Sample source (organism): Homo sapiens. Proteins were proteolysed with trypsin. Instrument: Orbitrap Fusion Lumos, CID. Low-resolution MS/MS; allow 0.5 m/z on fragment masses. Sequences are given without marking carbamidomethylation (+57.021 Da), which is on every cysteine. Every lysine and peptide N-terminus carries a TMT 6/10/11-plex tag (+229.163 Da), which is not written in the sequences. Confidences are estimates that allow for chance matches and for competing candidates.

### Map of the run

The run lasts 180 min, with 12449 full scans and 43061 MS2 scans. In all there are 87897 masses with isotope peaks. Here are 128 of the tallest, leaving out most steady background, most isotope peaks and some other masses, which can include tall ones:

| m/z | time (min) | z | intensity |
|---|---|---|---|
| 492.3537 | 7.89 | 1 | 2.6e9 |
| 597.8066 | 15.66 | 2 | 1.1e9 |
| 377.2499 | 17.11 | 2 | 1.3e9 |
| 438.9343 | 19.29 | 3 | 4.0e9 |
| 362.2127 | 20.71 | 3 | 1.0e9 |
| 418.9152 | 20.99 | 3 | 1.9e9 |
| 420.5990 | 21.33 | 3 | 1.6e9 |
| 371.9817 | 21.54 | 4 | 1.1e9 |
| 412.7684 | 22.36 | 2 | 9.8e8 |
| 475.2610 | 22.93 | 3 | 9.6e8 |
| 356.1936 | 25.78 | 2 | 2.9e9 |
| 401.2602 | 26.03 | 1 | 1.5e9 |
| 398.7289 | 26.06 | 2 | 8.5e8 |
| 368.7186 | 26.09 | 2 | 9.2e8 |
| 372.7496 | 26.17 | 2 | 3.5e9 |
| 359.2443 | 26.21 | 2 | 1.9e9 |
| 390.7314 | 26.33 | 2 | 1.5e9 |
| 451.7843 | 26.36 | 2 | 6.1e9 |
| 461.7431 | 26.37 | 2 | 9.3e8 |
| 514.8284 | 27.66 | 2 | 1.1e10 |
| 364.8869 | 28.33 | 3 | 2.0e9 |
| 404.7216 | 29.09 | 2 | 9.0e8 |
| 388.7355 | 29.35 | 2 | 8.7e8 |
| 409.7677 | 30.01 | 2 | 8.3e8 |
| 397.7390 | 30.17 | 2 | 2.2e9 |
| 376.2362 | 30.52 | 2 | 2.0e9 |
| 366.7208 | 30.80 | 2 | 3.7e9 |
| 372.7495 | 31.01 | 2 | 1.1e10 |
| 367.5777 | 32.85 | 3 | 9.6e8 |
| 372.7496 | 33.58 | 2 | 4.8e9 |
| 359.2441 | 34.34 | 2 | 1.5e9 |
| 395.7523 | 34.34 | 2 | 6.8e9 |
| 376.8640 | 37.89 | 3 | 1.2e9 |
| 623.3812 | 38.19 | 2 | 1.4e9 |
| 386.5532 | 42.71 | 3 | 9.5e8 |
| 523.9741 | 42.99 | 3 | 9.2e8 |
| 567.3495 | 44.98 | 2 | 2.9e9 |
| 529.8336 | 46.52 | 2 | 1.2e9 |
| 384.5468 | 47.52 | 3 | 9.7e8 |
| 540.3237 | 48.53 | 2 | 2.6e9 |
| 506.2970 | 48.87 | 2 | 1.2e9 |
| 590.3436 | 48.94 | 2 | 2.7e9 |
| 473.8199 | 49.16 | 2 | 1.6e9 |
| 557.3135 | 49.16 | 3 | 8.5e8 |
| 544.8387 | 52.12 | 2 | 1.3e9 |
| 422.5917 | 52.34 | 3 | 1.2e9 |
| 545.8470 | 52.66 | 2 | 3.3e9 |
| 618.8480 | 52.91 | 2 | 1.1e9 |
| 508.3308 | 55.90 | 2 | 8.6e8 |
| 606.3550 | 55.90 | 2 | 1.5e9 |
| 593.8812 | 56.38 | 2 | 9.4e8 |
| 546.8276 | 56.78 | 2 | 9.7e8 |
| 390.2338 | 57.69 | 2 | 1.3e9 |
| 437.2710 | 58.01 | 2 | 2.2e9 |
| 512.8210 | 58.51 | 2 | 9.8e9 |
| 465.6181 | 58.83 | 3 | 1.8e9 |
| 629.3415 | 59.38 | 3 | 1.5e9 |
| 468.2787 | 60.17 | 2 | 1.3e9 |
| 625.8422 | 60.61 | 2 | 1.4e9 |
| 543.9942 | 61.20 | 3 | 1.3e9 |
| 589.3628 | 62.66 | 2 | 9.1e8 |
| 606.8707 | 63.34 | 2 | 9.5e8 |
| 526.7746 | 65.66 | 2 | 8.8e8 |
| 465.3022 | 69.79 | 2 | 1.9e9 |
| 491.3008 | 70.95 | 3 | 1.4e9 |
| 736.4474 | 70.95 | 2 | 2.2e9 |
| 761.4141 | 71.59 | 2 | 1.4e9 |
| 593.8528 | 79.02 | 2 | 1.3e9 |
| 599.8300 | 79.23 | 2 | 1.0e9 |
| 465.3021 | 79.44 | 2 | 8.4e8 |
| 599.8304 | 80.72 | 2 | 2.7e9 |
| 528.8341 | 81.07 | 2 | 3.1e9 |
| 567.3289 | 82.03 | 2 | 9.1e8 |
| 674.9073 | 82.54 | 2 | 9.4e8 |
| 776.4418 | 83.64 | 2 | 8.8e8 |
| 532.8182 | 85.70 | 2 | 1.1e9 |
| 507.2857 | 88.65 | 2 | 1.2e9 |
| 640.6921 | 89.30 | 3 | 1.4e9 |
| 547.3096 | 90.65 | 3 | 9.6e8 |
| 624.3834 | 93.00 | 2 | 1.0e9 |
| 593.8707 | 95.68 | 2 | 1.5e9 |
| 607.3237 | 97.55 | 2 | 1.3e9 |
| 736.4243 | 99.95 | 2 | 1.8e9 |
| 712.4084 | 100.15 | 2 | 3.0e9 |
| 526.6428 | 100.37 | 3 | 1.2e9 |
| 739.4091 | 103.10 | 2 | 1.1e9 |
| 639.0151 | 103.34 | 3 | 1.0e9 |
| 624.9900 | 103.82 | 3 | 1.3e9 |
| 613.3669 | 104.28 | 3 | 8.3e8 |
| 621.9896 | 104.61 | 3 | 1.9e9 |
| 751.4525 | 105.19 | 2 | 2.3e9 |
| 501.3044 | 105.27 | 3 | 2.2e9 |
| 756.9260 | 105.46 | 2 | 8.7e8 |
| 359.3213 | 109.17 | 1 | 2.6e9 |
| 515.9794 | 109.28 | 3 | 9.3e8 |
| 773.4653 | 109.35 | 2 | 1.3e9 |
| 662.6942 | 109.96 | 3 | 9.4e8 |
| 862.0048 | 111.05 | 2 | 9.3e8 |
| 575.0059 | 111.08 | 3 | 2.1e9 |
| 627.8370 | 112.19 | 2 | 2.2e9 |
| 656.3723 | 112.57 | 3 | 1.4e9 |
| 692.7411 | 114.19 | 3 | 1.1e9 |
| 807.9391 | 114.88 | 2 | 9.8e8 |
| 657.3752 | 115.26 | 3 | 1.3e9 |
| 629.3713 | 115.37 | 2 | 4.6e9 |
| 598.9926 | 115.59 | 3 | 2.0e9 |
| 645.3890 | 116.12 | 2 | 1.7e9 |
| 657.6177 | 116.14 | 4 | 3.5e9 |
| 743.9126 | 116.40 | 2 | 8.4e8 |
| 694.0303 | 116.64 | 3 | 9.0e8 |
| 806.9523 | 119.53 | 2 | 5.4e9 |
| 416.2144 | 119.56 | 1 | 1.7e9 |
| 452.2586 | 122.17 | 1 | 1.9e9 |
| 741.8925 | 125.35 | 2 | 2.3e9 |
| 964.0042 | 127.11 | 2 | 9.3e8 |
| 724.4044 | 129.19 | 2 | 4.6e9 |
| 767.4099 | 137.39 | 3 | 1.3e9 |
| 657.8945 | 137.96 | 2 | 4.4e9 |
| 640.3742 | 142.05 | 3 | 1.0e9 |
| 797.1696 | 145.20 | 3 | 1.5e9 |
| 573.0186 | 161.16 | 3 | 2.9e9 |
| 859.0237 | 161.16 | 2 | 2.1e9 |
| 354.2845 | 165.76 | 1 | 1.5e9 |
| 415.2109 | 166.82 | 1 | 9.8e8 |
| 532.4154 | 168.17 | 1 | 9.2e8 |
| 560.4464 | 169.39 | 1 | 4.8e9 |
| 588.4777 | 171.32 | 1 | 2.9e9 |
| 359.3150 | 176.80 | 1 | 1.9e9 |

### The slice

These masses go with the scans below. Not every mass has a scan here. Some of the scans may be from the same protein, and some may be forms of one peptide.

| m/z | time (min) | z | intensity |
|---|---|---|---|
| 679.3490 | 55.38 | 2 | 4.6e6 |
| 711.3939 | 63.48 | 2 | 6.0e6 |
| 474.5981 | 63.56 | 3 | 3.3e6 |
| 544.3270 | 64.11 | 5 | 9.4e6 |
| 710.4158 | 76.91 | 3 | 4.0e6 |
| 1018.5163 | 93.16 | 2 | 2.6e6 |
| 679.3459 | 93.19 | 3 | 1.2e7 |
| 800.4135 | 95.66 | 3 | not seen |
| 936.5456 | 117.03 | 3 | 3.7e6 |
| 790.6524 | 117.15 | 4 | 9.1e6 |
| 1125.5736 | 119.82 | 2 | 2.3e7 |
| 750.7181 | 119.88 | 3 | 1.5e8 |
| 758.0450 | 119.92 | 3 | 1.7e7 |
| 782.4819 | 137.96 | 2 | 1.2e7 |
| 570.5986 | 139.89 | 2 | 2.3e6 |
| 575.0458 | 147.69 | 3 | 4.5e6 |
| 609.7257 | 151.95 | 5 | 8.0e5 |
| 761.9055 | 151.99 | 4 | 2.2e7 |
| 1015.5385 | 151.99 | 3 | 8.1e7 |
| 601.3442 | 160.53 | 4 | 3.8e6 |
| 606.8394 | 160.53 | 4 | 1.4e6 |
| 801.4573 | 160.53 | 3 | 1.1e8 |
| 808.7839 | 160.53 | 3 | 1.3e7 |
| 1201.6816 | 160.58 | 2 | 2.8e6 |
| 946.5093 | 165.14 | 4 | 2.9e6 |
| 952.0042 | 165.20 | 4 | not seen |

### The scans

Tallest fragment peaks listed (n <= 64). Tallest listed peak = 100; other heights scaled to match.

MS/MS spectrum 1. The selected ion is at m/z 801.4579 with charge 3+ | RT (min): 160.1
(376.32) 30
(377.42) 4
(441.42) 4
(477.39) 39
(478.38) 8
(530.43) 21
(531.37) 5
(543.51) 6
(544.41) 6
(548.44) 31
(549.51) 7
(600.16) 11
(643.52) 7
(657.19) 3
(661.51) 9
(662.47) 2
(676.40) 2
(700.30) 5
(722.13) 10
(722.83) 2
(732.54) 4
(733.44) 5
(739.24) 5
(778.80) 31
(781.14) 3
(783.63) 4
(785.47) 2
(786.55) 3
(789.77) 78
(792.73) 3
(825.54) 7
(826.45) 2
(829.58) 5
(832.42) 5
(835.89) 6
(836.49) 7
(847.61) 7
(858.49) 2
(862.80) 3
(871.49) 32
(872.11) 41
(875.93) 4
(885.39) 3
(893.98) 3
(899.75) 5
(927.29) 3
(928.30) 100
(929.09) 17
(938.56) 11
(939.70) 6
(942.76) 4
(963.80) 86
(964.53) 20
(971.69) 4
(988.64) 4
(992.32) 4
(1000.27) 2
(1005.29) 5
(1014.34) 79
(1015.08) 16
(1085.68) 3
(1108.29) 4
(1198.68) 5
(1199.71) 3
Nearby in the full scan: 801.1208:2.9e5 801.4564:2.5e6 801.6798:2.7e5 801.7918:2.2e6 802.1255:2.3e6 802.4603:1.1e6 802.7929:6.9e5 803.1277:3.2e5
Call: ENAPAIIFIDEIDAIATK, probability 99%
Peak assignments: 376.32 = y1; 377.42 = y1 M+1; 477.39 = y2; 478.38 = y2 M+1; 530.43 = y3-H2O; 544.41 = b3; 548.44 = y3; 549.51 = y3 M+1; 600.16 = b9++; 643.52 = y4-H2O; 661.51 = y4; 662.47 = y4 M+1; 722.13 = b11++; 732.54 = y5; 778.80 = b12++; 789.77 = y12++; 825.54 = b6; 826.45 = b6 M+1; 829.58 = y6-H2O; 847.61 = y6; 871.49 = b14++; 928.30 = b15++; 938.56 = b7; 939.70 = b7 M+1; 963.80 = b16++; 1014.34 = b17++; 1085.68 = b8; 1198.68 = b9; 1199.71 = b9 M+1

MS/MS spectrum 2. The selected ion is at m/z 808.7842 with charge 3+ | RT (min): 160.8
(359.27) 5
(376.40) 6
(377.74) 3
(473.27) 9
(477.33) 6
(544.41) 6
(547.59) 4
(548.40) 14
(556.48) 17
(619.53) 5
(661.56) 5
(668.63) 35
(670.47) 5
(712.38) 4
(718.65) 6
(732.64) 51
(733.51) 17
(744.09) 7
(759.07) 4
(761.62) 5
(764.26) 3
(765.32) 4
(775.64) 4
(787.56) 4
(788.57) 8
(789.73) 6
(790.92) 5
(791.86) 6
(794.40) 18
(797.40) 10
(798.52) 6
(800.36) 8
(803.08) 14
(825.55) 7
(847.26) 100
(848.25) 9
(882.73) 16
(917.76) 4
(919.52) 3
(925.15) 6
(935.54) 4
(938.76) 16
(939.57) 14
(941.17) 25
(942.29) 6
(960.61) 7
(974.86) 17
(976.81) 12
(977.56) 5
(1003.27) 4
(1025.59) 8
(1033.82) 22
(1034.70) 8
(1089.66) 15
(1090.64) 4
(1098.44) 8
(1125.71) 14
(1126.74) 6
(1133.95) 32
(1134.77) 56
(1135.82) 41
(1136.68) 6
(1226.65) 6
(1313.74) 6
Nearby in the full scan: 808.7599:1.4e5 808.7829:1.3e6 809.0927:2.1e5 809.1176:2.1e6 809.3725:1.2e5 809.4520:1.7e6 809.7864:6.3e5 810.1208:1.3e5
Relative to scan 1, this peptide measures about 21.98 Da heavier. Recurring here: scan 1's b3, b6, y1, y2, y3 and y5. Shifted by that mass, divided by the ion's charge: scan 1's b14++ to 882.73, b16++ to 974.86.
Call: ENAPAIIFIDEIDAIATK and a sodium ion in place of a proton (+21.982 Da), position not fixed by the fragments, probability 90%
Peak assignments: 376.40 = y1; 473.27 = b2; 477.33 = y2; 544.41 = b3; 548.40 = y3; 668.63 = b10++; 670.47 = y10++; 712.38 = b5; 732.64 = y5; 733.51 = y5 M+1; 744.09 = y11++; 797.40 = a6; 803.08 = precursor-H2O+++; 825.55 = b6; 847.26 = b13++; 882.73 = b14++; 938.76 = b7 or b15++; 941.17 = y15++; 960.61 = y7; 974.86 = b16++; 976.81 = y16++; 1033.82 = y17++; 1089.66 = y8; 1090.64 = y8 M+1; 1226.65 = y9

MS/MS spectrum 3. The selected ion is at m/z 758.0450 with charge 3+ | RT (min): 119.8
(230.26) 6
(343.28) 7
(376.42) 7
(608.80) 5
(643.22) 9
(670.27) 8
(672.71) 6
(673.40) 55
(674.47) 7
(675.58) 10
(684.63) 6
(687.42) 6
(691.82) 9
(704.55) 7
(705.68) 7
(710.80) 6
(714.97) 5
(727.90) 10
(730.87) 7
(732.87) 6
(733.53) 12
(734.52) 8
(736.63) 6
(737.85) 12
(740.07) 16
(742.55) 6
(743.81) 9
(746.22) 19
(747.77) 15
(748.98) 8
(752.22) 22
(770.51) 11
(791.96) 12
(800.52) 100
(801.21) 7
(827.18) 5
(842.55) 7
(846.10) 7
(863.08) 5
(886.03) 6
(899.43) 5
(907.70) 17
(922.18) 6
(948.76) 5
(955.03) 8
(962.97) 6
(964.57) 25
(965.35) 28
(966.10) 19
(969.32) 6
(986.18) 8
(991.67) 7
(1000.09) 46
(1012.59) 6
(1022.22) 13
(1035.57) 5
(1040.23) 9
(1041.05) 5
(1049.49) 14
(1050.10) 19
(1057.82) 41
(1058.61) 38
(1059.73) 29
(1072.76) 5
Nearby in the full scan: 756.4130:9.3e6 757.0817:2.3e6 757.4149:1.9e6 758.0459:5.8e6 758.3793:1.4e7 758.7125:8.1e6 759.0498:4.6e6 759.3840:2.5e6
Call: not identified

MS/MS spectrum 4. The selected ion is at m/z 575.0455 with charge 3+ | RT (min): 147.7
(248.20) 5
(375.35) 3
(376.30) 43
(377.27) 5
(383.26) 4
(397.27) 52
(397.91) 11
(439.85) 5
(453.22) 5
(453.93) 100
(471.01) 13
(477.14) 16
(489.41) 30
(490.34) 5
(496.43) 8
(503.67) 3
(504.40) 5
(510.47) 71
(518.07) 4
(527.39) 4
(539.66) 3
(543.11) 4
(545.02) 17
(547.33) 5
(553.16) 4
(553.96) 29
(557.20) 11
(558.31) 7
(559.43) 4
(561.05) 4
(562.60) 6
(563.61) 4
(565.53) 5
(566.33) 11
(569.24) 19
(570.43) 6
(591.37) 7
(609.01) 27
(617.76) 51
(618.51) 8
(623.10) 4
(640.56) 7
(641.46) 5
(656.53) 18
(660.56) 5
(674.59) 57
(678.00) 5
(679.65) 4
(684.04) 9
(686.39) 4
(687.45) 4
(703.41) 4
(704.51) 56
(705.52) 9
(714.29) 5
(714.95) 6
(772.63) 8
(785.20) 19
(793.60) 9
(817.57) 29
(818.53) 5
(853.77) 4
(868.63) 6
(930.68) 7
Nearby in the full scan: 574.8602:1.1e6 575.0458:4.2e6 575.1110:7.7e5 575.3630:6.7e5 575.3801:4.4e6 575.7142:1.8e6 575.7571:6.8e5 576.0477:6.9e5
Call: SIILHLISQLK, probability 99%
Peak assignments: 376.30 = y1; 377.27 = y1 M+1; 397.27 = b5++; 453.93 = b6++; 489.41 = y2; 490.34 = y2 M+1; 510.47 = b7++; 545.02 = b8-H2O++; 553.96 = b8++; 569.24 = precursor-H2O+++; 609.01 = b9-H2O++; 617.76 = b9++; 656.53 = b4; 674.59 = b10++; 704.51 = y4; 705.52 = y4 M+1; 793.60 = b5; 817.57 = y5; 818.53 = y5 M+1; 930.68 = y6

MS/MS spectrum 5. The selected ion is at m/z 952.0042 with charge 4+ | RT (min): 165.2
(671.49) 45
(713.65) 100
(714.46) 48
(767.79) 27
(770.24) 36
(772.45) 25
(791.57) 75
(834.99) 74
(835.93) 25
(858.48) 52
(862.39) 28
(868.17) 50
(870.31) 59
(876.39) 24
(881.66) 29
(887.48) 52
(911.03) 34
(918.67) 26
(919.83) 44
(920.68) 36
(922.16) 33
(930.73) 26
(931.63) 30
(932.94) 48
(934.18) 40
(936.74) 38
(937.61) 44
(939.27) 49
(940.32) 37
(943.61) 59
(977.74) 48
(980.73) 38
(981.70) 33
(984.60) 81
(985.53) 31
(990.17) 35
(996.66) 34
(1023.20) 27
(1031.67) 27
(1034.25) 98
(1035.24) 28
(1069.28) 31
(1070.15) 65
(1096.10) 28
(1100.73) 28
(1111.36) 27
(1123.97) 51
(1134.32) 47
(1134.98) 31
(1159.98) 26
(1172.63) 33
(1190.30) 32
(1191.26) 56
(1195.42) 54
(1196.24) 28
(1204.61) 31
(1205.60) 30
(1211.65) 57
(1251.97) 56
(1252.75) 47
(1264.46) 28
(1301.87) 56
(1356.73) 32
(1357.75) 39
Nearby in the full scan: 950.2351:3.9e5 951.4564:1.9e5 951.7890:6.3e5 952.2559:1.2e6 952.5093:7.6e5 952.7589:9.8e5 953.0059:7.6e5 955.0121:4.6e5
Call: IQSIPLVIGQFLEAVDQNTAIVGSTTGSNYYVR and a sodium ion in place of a proton (+21.982 Da), position not fixed by the fragments, probability 40%
Peak assignments: 671.49 = b4; 858.48 = y7; 881.66 = b6; 980.73 = b7; 984.60 = y18++; 1034.25 = y19++; 1134.32 = y21++; 1159.98 = b19++; 1195.42 = b20++; 1204.61 = y11; 1251.97 = b21++; 1264.46 = y23++; 1356.73 = y25++

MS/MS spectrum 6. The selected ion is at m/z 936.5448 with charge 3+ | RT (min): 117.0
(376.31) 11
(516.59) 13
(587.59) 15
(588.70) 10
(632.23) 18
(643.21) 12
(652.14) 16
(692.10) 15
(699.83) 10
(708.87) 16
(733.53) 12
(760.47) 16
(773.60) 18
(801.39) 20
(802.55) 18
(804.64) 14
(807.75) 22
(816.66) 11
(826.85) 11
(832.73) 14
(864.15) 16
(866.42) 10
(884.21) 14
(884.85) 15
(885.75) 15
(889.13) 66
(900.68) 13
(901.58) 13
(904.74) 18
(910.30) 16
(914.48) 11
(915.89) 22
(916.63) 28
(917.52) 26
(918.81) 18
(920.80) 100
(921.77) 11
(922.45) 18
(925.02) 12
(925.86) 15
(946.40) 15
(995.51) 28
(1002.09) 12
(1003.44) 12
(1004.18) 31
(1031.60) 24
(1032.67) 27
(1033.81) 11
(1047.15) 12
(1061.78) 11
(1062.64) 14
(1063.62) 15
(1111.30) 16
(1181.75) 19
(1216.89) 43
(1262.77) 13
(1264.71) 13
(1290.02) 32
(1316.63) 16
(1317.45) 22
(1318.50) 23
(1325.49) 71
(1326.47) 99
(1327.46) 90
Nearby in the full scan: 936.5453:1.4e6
Call: KVDDDLGTIESLEEAKK with an M+1 precursor, probability 99%
Peak assignments: 376.31 = y1; 516.59 = b5++; 587.59 = b1; 652.14 = b8++; 733.53 = y2; 801.39 = b3; 804.64 = y3; 816.66 = b11++; 864.15 = b12-H2O++; 916.63 = b4 or y4-NH3; 946.40 = y13++; 1002.09 = b14++; 1031.60 = b5; 1062.64 = y5; 1262.77 = y7

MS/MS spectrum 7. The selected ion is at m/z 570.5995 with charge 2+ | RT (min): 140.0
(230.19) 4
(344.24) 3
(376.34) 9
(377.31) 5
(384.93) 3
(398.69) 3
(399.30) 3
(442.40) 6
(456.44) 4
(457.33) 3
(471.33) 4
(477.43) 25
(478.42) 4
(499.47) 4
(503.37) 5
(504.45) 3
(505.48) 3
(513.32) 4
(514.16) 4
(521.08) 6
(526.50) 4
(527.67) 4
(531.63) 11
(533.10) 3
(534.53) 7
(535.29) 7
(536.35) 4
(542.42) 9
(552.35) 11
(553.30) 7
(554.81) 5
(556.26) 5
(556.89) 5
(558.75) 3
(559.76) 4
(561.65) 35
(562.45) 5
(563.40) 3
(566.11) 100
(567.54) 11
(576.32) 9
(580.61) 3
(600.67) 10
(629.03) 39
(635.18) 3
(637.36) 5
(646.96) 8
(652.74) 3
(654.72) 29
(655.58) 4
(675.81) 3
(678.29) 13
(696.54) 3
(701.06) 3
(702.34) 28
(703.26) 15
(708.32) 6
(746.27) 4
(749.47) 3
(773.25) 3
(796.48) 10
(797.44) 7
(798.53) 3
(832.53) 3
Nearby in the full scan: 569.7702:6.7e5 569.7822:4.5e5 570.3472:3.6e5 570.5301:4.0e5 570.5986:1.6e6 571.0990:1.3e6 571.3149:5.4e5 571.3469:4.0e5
Call: unidentified

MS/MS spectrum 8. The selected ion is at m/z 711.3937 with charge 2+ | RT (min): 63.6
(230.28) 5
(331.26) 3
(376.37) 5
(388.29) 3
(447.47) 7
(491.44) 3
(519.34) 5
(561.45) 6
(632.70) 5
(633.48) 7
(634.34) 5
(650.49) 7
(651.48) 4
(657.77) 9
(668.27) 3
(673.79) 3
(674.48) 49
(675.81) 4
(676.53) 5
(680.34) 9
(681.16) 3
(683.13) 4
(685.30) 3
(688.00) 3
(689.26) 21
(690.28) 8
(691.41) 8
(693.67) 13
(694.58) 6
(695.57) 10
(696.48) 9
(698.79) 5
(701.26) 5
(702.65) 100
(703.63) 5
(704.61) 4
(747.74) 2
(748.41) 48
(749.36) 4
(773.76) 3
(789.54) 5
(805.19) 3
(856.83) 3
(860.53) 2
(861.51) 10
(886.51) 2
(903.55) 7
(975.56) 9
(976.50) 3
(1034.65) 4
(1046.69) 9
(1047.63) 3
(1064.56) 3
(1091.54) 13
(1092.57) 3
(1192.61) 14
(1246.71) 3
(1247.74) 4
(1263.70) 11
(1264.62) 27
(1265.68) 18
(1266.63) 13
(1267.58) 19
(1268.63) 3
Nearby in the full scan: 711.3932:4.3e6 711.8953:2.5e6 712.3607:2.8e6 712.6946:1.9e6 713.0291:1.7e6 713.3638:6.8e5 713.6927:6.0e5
Call: TGMNDLNAK, probability 99%
Peak assignments: 331.26 = b1; 376.37 = y1; 388.29 = b2; 447.47 = y2; 491.44 = a3; 519.34 = b3; 561.45 = y3; 633.48 = b4; 674.48 = y4; 702.65 = precursor-H2O++; 748.41 = b5; 749.36 = b5 M+1; 789.54 = y5; 861.51 = b6; 886.51 = y6-NH3; 903.55 = y6; 975.56 = b7; 976.50 = b7 M+1; 1034.65 = y7; 1046.69 = b8; 1047.63 = b8 M+1; 1091.54 = y8; 1092.57 = y8 M+1

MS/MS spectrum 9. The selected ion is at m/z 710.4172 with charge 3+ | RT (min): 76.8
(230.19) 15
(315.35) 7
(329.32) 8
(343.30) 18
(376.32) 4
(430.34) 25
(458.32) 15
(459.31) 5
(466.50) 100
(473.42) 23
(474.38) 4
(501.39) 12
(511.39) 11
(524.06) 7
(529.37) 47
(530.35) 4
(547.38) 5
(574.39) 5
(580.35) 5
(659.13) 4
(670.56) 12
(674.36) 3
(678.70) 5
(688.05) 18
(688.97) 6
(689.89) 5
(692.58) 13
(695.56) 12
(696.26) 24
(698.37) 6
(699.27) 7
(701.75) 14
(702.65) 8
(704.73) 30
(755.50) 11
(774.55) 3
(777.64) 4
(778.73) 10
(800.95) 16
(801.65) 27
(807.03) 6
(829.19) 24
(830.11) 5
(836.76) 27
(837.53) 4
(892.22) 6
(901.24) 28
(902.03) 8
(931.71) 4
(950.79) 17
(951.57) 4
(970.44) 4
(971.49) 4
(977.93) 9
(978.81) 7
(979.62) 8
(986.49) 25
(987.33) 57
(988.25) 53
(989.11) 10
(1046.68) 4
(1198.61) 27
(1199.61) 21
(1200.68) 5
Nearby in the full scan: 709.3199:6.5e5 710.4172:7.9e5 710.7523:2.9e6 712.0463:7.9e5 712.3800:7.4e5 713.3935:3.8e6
Call: VEAPETNIDKTPK, probability 99%
Peak assignments: 329.32 = b1; 376.32 = y1; 430.34 = a2; 458.32 = b2; 459.31 = b2 M+1; 466.50 = y4++; 473.42 = y2; 474.38 = y2 M+1; 501.39 = a3; 511.39 = b3-H2O; 524.06 = y5++; 529.37 = b3; 530.35 = b3 M+1; 574.39 = y3; 580.35 = y6++; 688.05 = y8++; 704.73 = precursor-H2O+++; 755.50 = b5; 778.73 = b10++; 800.95 = y10++; 829.19 = b11++; 836.76 = y11++; 901.24 = y12++; 931.71 = y4; 970.44 = b7; 1046.68 = y5; 1198.61 = b9; 1199.61 = b9 M+1

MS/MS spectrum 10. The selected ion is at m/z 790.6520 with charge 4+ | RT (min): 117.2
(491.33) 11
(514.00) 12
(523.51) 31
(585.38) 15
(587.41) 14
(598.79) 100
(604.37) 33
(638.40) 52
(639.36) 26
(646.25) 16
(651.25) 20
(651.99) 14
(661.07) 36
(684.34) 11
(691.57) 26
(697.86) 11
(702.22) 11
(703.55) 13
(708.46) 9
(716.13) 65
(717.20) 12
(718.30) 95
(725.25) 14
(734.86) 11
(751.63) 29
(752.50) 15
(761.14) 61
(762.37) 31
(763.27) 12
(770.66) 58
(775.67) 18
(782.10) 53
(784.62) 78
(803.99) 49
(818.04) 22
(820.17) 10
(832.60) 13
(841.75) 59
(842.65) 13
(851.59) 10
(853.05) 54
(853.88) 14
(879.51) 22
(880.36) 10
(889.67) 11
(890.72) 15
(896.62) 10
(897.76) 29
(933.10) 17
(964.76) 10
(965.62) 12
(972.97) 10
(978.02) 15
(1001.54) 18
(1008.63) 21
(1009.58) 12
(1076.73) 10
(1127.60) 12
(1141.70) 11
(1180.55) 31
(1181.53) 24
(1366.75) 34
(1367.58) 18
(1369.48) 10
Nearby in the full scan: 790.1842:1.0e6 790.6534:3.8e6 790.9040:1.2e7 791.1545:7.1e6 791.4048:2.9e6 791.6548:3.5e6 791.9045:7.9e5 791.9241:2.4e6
Call: VCDVLKQEHPEWGDEQLFQTSR, probability 99%
Peak assignments: 491.33 = y4; 598.79 = b11+++; 604.37 = b3; 638.40 = y5; 639.36 = y5 M+1; 661.07 = b12+++; 703.55 = b4; 716.13 = b8++; 718.30 = b14+++; 751.63 = y6; 752.50 = y6 M+1; 761.14 = b15+++; 782.10 = y17+++; 784.62 = b9++; 803.99 = b16+++; 841.75 = b17+++; 853.05 = y19+++; 879.51 = y7; 880.36 = y7 M+1; 890.72 = b18+++; 897.76 = b11++; 1008.63 = y8; 1009.58 = y8 M+1; 1076.73 = b14++; 1180.55 = y10; 1181.53 = y10 M+1; 1366.75 = y11; 1367.58 = y11 M+1

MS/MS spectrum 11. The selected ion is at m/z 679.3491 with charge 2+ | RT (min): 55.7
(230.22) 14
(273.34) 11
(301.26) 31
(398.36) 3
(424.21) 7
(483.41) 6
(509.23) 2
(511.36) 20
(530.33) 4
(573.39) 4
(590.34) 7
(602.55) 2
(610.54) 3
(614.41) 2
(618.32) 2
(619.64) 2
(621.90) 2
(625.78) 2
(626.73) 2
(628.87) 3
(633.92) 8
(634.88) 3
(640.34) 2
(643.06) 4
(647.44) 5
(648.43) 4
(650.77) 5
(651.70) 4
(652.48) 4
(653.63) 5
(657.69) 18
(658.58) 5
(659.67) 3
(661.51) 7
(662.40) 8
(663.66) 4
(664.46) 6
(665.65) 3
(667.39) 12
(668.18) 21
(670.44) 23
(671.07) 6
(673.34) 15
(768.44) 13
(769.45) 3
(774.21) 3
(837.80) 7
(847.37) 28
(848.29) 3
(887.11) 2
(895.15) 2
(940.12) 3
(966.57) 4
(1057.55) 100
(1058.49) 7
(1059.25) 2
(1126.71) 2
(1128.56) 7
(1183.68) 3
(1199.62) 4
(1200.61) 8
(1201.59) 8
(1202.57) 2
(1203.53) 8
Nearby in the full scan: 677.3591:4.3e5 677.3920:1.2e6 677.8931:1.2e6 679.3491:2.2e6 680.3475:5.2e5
Call: APLPCPTCGR, probability 99%
Peak assignments: 273.34 = a1; 301.26 = b1; 398.36 = b2; 424.21 = y7++; 483.41 = a3; 511.36 = b3; 670.44 = precursor-H2O++; 768.44 = b5; 769.45 = b5 M+1; 847.37 = y7; 848.29 = y7 M+1; 966.57 = b7; 1057.55 = y9; 1058.49 = y9 M+1; 1126.71 = b8; 1183.68 = b9

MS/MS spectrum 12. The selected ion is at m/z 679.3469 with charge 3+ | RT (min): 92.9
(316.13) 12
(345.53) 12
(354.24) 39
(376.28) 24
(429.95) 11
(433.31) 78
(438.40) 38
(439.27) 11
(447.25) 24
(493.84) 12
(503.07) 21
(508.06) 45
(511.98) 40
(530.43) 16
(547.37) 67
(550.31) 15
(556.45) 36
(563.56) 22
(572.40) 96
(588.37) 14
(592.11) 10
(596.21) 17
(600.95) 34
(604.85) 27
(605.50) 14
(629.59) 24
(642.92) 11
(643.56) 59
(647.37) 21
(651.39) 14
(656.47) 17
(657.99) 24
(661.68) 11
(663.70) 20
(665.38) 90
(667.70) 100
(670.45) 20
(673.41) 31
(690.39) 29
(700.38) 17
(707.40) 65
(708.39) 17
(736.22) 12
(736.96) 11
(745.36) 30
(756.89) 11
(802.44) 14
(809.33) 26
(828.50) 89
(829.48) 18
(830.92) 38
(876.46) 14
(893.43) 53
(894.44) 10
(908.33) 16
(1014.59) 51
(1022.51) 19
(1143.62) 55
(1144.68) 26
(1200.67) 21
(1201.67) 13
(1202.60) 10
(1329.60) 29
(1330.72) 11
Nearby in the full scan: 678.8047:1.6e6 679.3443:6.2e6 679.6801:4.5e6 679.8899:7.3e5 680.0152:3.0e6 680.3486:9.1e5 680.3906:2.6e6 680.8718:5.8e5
Call: INVSGQWEGECNGK, probability 99%
Peak assignments: 354.24 = y4++; 376.28 = y1; 433.31 = y2; 447.25 = y6++; 508.06 = b7++; 511.98 = y7++; 547.37 = y3; 556.45 = b3; 563.56 = b8-H2O++; 572.40 = b8++; 600.95 = b9++; 604.85 = y8++; 643.56 = b4; 656.47 = b10-H2O++; 665.38 = b10++; 673.41 = precursor-H2O+++; 690.39 = y4-NH3; 700.38 = b5; 707.40 = y4; 708.39 = y4 M+1; 745.36 = b11++; 802.44 = b12++; 828.50 = b6; 829.48 = b6 M+1; 830.92 = b13++; 876.46 = y6-NH3; 893.43 = y6; 894.44 = y6 M+1; 1014.59 = b7; 1022.51 = y7; 1143.62 = b8; 1144.68 = b8 M+1; 1200.67 = b9; 1201.67 = b9 M+1; 1329.60 = b10; 1330.72 = b10 M+1

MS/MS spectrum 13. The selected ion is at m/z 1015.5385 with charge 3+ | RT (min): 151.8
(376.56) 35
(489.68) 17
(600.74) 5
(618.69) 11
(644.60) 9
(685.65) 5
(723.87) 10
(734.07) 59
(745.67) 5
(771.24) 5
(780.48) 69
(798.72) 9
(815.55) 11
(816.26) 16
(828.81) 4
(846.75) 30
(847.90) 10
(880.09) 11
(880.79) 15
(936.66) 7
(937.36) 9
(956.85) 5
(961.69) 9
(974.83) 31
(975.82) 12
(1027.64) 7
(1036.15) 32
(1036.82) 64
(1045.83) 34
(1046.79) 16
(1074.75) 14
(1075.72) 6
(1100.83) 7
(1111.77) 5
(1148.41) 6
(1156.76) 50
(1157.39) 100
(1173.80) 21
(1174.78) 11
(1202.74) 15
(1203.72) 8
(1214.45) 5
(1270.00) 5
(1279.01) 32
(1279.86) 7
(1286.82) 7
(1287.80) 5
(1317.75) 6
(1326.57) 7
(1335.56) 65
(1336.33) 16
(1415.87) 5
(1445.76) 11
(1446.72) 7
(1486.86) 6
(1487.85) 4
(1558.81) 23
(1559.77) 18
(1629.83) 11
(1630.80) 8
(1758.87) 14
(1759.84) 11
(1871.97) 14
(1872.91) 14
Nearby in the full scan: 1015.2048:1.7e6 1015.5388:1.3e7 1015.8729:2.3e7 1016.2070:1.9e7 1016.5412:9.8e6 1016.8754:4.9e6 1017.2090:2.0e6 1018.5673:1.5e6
Call: LDGETTDLQDQIAELQAQIDELK, probability 99%
Peak assignments: 376.56 = y1; 489.68 = y2; 600.74 = y3-H2O; 618.69 = y3; 644.60 = b4; 745.67 = b5; 771.24 = b12-H2O++; 815.55 = b13++; 846.75 = y5; 847.90 = y5 M+1; 880.09 = b14++; 936.66 = b15++; 956.85 = y6-H2O; 961.69 = b7; 974.83 = y6; 975.82 = y6 M+1; 1036.15 = b17++; 1045.83 = y7; 1046.79 = y7 M+1; 1074.75 = b8; 1075.72 = b8 M+1; 1156.76 = b19++; 1173.80 = y8; 1174.78 = y8 M+1; 1202.74 = b9; 1203.72 = b9 M+1; 1214.45 = b20++; 1279.01 = b21++; 1286.82 = y9; 1287.80 = y9 M+1; 1317.75 = b10; 1326.57 = b22-H2O++; 1335.56 = b22++; 1415.87 = y10; 1445.76 = b11; 1446.72 = b11 M+1; 1486.86 = y11; 1487.85 = y11 M+1; 1558.81 = b12; 1559.77 = b12 M+1; 1629.83 = b13; 1630.80 = b13 M+1; 1758.87 = b14; 1759.84 = b14 M+1; 1871.97 = b15; 1872.91 = b15 M+1

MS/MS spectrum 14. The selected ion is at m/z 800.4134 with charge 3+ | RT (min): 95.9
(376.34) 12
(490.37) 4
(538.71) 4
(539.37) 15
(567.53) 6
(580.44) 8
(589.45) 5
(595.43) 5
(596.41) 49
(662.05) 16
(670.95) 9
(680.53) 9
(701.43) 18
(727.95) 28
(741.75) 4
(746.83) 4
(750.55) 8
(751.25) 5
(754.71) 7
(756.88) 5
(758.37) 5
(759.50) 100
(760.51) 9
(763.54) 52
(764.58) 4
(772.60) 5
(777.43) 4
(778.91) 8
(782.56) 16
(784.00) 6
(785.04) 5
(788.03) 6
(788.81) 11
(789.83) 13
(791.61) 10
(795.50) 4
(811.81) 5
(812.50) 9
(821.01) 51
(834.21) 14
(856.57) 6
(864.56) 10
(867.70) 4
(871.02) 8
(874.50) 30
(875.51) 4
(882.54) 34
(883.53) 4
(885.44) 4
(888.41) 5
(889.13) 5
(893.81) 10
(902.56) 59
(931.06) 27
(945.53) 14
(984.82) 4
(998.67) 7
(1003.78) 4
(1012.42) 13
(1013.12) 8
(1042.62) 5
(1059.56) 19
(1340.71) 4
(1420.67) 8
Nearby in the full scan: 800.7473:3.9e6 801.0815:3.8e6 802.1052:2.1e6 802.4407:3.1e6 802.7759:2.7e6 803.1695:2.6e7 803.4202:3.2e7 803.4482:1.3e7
Call: SHLIDSPPTYNADYGYK, probability 99%
Peak assignments: 376.34 = y1; 490.37 = b7++; 539.37 = y2 or a3; 567.53 = b3; 580.44 = b9-H2O++; 589.45 = b9++; 596.41 = y3; 662.05 = b10-H2O++; 670.95 = b10++; 680.53 = b4; 727.95 = b11++; 750.55 = y11-H2O++; 759.50 = y4; 760.51 = y4 M+1; 763.54 = b12++; 777.43 = b5-H2O; 795.50 = b5; 821.01 = b13++; 856.57 = y5-H2O; 864.56 = b6-H2O; 874.50 = y5; 875.51 = y5 M+1; 882.54 = b6; 883.53 = b6 M+1; 902.56 = b14++; 931.06 = b15++; 945.53 = y6; 1012.42 = b16++; 1059.56 = y7; 1340.71 = b10; 1420.67 = y10

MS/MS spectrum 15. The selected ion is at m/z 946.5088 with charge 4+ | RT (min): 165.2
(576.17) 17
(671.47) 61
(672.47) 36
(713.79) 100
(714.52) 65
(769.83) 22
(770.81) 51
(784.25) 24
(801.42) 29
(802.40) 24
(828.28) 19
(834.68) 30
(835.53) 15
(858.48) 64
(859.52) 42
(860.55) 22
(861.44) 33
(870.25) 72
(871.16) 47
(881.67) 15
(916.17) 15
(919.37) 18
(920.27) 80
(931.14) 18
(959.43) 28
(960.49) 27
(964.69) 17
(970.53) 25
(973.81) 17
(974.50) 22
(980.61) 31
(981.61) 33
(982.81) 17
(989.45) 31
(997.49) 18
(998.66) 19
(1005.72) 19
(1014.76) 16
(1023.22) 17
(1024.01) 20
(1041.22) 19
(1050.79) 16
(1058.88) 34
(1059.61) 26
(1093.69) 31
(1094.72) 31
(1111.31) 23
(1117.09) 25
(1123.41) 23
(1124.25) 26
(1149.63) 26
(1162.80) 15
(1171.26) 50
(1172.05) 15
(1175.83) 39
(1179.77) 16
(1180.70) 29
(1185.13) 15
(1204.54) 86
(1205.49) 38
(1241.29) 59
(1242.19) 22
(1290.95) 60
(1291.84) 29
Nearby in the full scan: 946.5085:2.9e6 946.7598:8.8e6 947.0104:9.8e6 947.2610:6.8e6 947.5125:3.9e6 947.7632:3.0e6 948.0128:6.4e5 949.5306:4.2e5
Call: IQSIPLVIGQFLEAVDQNTAIVGSTTGSNYYVR, probability 90%
Peak assignments: 671.47 = b4; 714.52 = y5; 801.42 = y6; 858.48 = y7; 859.52 = y7 M+1; 881.67 = b6; 916.17 = y17++; 959.43 = y8; 973.81 = y18++; 980.61 = b7; 1023.22 = y19++; 1041.22 = b17++; 1058.88 = y20++; 1093.69 = b8; 1179.77 = y22++; 1204.54 = y11; 1205.49 = y11 M+1

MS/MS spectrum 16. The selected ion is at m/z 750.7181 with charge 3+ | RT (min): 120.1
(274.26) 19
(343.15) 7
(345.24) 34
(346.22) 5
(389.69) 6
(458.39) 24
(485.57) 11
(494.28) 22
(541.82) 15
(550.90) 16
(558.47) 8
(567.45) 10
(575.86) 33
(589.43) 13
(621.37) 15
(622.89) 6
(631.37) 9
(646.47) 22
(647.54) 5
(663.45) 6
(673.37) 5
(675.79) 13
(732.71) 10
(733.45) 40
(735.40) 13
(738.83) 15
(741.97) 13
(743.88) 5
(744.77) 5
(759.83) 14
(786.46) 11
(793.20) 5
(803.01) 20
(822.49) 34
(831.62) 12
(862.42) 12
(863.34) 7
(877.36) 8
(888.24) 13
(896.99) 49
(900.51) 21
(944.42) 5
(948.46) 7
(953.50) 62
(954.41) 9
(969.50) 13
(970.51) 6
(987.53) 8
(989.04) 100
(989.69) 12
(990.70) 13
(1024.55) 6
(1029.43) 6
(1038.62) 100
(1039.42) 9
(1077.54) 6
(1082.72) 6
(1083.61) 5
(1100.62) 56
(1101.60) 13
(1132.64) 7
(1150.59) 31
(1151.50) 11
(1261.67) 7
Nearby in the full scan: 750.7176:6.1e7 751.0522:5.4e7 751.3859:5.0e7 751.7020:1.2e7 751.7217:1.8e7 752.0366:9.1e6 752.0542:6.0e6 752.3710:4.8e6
Call: ISGADINSICQESGMLAVR, probability 99%
Peak assignments: 274.26 = y2; 343.15 = b1; 345.24 = y3; 458.39 = y4; 494.28 = b8++; 541.82 = b9-H2O++; 550.90 = b9++; 558.47 = b4; 575.86 = y10++; 589.43 = y5; 646.47 = y6; 647.54 = y6 M+1; 673.37 = b5; 675.79 = y12++; 732.71 = y13++; 733.45 = y7; 744.77 = precursor-H2O+++; 759.83 = b12++; 786.46 = b6; 803.01 = b13++; 822.49 = b14-H2O++; 831.62 = b14++; 862.42 = y8; 863.34 = y8 M+1; 888.24 = b15-H2O++; 896.99 = b15++; 900.51 = b7; 944.42 = b16-H2O++; 953.50 = b16++; 969.50 = b8-H2O; 987.53 = b8; 989.04 = b17++; 990.70 = y9; 1038.62 = b18++; 1082.72 = b9-H2O; 1100.62 = b9; 1101.60 = b9 M+1; 1132.64 = y10-H2O; 1150.59 = y10; 1151.50 = y10 M+1

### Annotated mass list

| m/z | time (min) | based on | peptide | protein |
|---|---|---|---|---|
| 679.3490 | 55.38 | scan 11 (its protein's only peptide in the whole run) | APLPCPTCGR | ZNF579 (rests on one peptide) |
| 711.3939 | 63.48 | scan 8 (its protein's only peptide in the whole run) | TGMNDLNAK | PARG (rests on one peptide) |
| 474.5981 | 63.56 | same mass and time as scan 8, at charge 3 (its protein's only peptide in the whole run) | TGMNDLNAK | PARG (rests on one peptide) |
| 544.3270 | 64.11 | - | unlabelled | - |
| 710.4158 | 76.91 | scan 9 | VEAPETNIDKTPK | ZC3H11A |
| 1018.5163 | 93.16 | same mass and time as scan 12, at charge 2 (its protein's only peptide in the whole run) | INVSGQWEGECNGK | CRK (rests on one peptide) |
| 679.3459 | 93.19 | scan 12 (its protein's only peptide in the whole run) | INVSGQWEGECNGK | CRK (rests on one peptide) |
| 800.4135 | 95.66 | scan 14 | SHLIDSPPTYNADYGYK | PTGS2 |
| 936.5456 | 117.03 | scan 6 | KVDDDLGTIESLEEAKK with an M+1 precursor | MYH10 |
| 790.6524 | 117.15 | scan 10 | VCDVLKQEHPEWGDEQLFQTSR | PTGS2 |
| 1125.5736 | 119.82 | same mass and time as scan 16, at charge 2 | ISGADINSICQESGMLAVR | PSMC4 |
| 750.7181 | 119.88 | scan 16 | ISGADINSICQESGMLAVR | PSMC4 |
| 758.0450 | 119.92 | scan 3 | unlabelled | - |
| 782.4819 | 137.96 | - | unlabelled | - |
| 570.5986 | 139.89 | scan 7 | unlabelled | - |
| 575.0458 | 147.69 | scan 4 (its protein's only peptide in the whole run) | SIILHLISQLK | OSBPL10 (rests on one peptide) |
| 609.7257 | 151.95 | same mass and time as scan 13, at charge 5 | LDGETTDLQDQIAELQAQIDELK | MYH10 |
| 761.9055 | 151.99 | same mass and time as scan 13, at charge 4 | LDGETTDLQDQIAELQAQIDELK | MYH10 |
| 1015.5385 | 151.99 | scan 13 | LDGETTDLQDQIAELQAQIDELK | MYH10 |
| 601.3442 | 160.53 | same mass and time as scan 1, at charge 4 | ENAPAIIFIDEIDAIATK | PSMC4 |
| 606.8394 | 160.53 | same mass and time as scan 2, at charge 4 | ENAPAIIFIDEIDAIATK and a sodium ion in place of a proton (+21.982 Da), position not fixed by the fragments | PSMC4 |
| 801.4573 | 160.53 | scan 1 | ENAPAIIFIDEIDAIATK | PSMC4 |
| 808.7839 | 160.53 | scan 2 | ENAPAIIFIDEIDAIATK with a sodium ion in place of a proton (+21.982 Da) (unlocalised) | PSMC4 |
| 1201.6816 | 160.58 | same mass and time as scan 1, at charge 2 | ENAPAIIFIDEIDAIATK | PSMC4 |
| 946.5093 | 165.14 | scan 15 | IQSIPLVIGQFLEAVDQNTAIVGSTTGSNYYVR | PSMC4 |
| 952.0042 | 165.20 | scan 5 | IQSIPLVIGQFLEAVDQNTAIVGSTTGSNYYVR with a sodium ion in place of a proton (+21.982 Da) (unlocalised) (only a guess) | PSMC4, if the peptide is right |

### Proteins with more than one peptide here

- Scans 1, 2, 15 and 16: 3 peptides of 26S proteasome regulatory subunit 6B (PSMC4, P43686). These scans cover residues 82-114, 256-273 and 370-388 of its 418 residues. Scan 5 may belong here too.
- Scans 6 and 13: 2 peptides of Myosin-10 (MYH10, P35580). These scans cover residues 1060-1082 and 1379-1395 of its 1976 residues.
- Scans 10 and 14: 2 peptides of Prostaglandin G/H synthase 2 (PTGS2, P35354). These scans cover residues 107-123 and 298-319 of its 604 residues.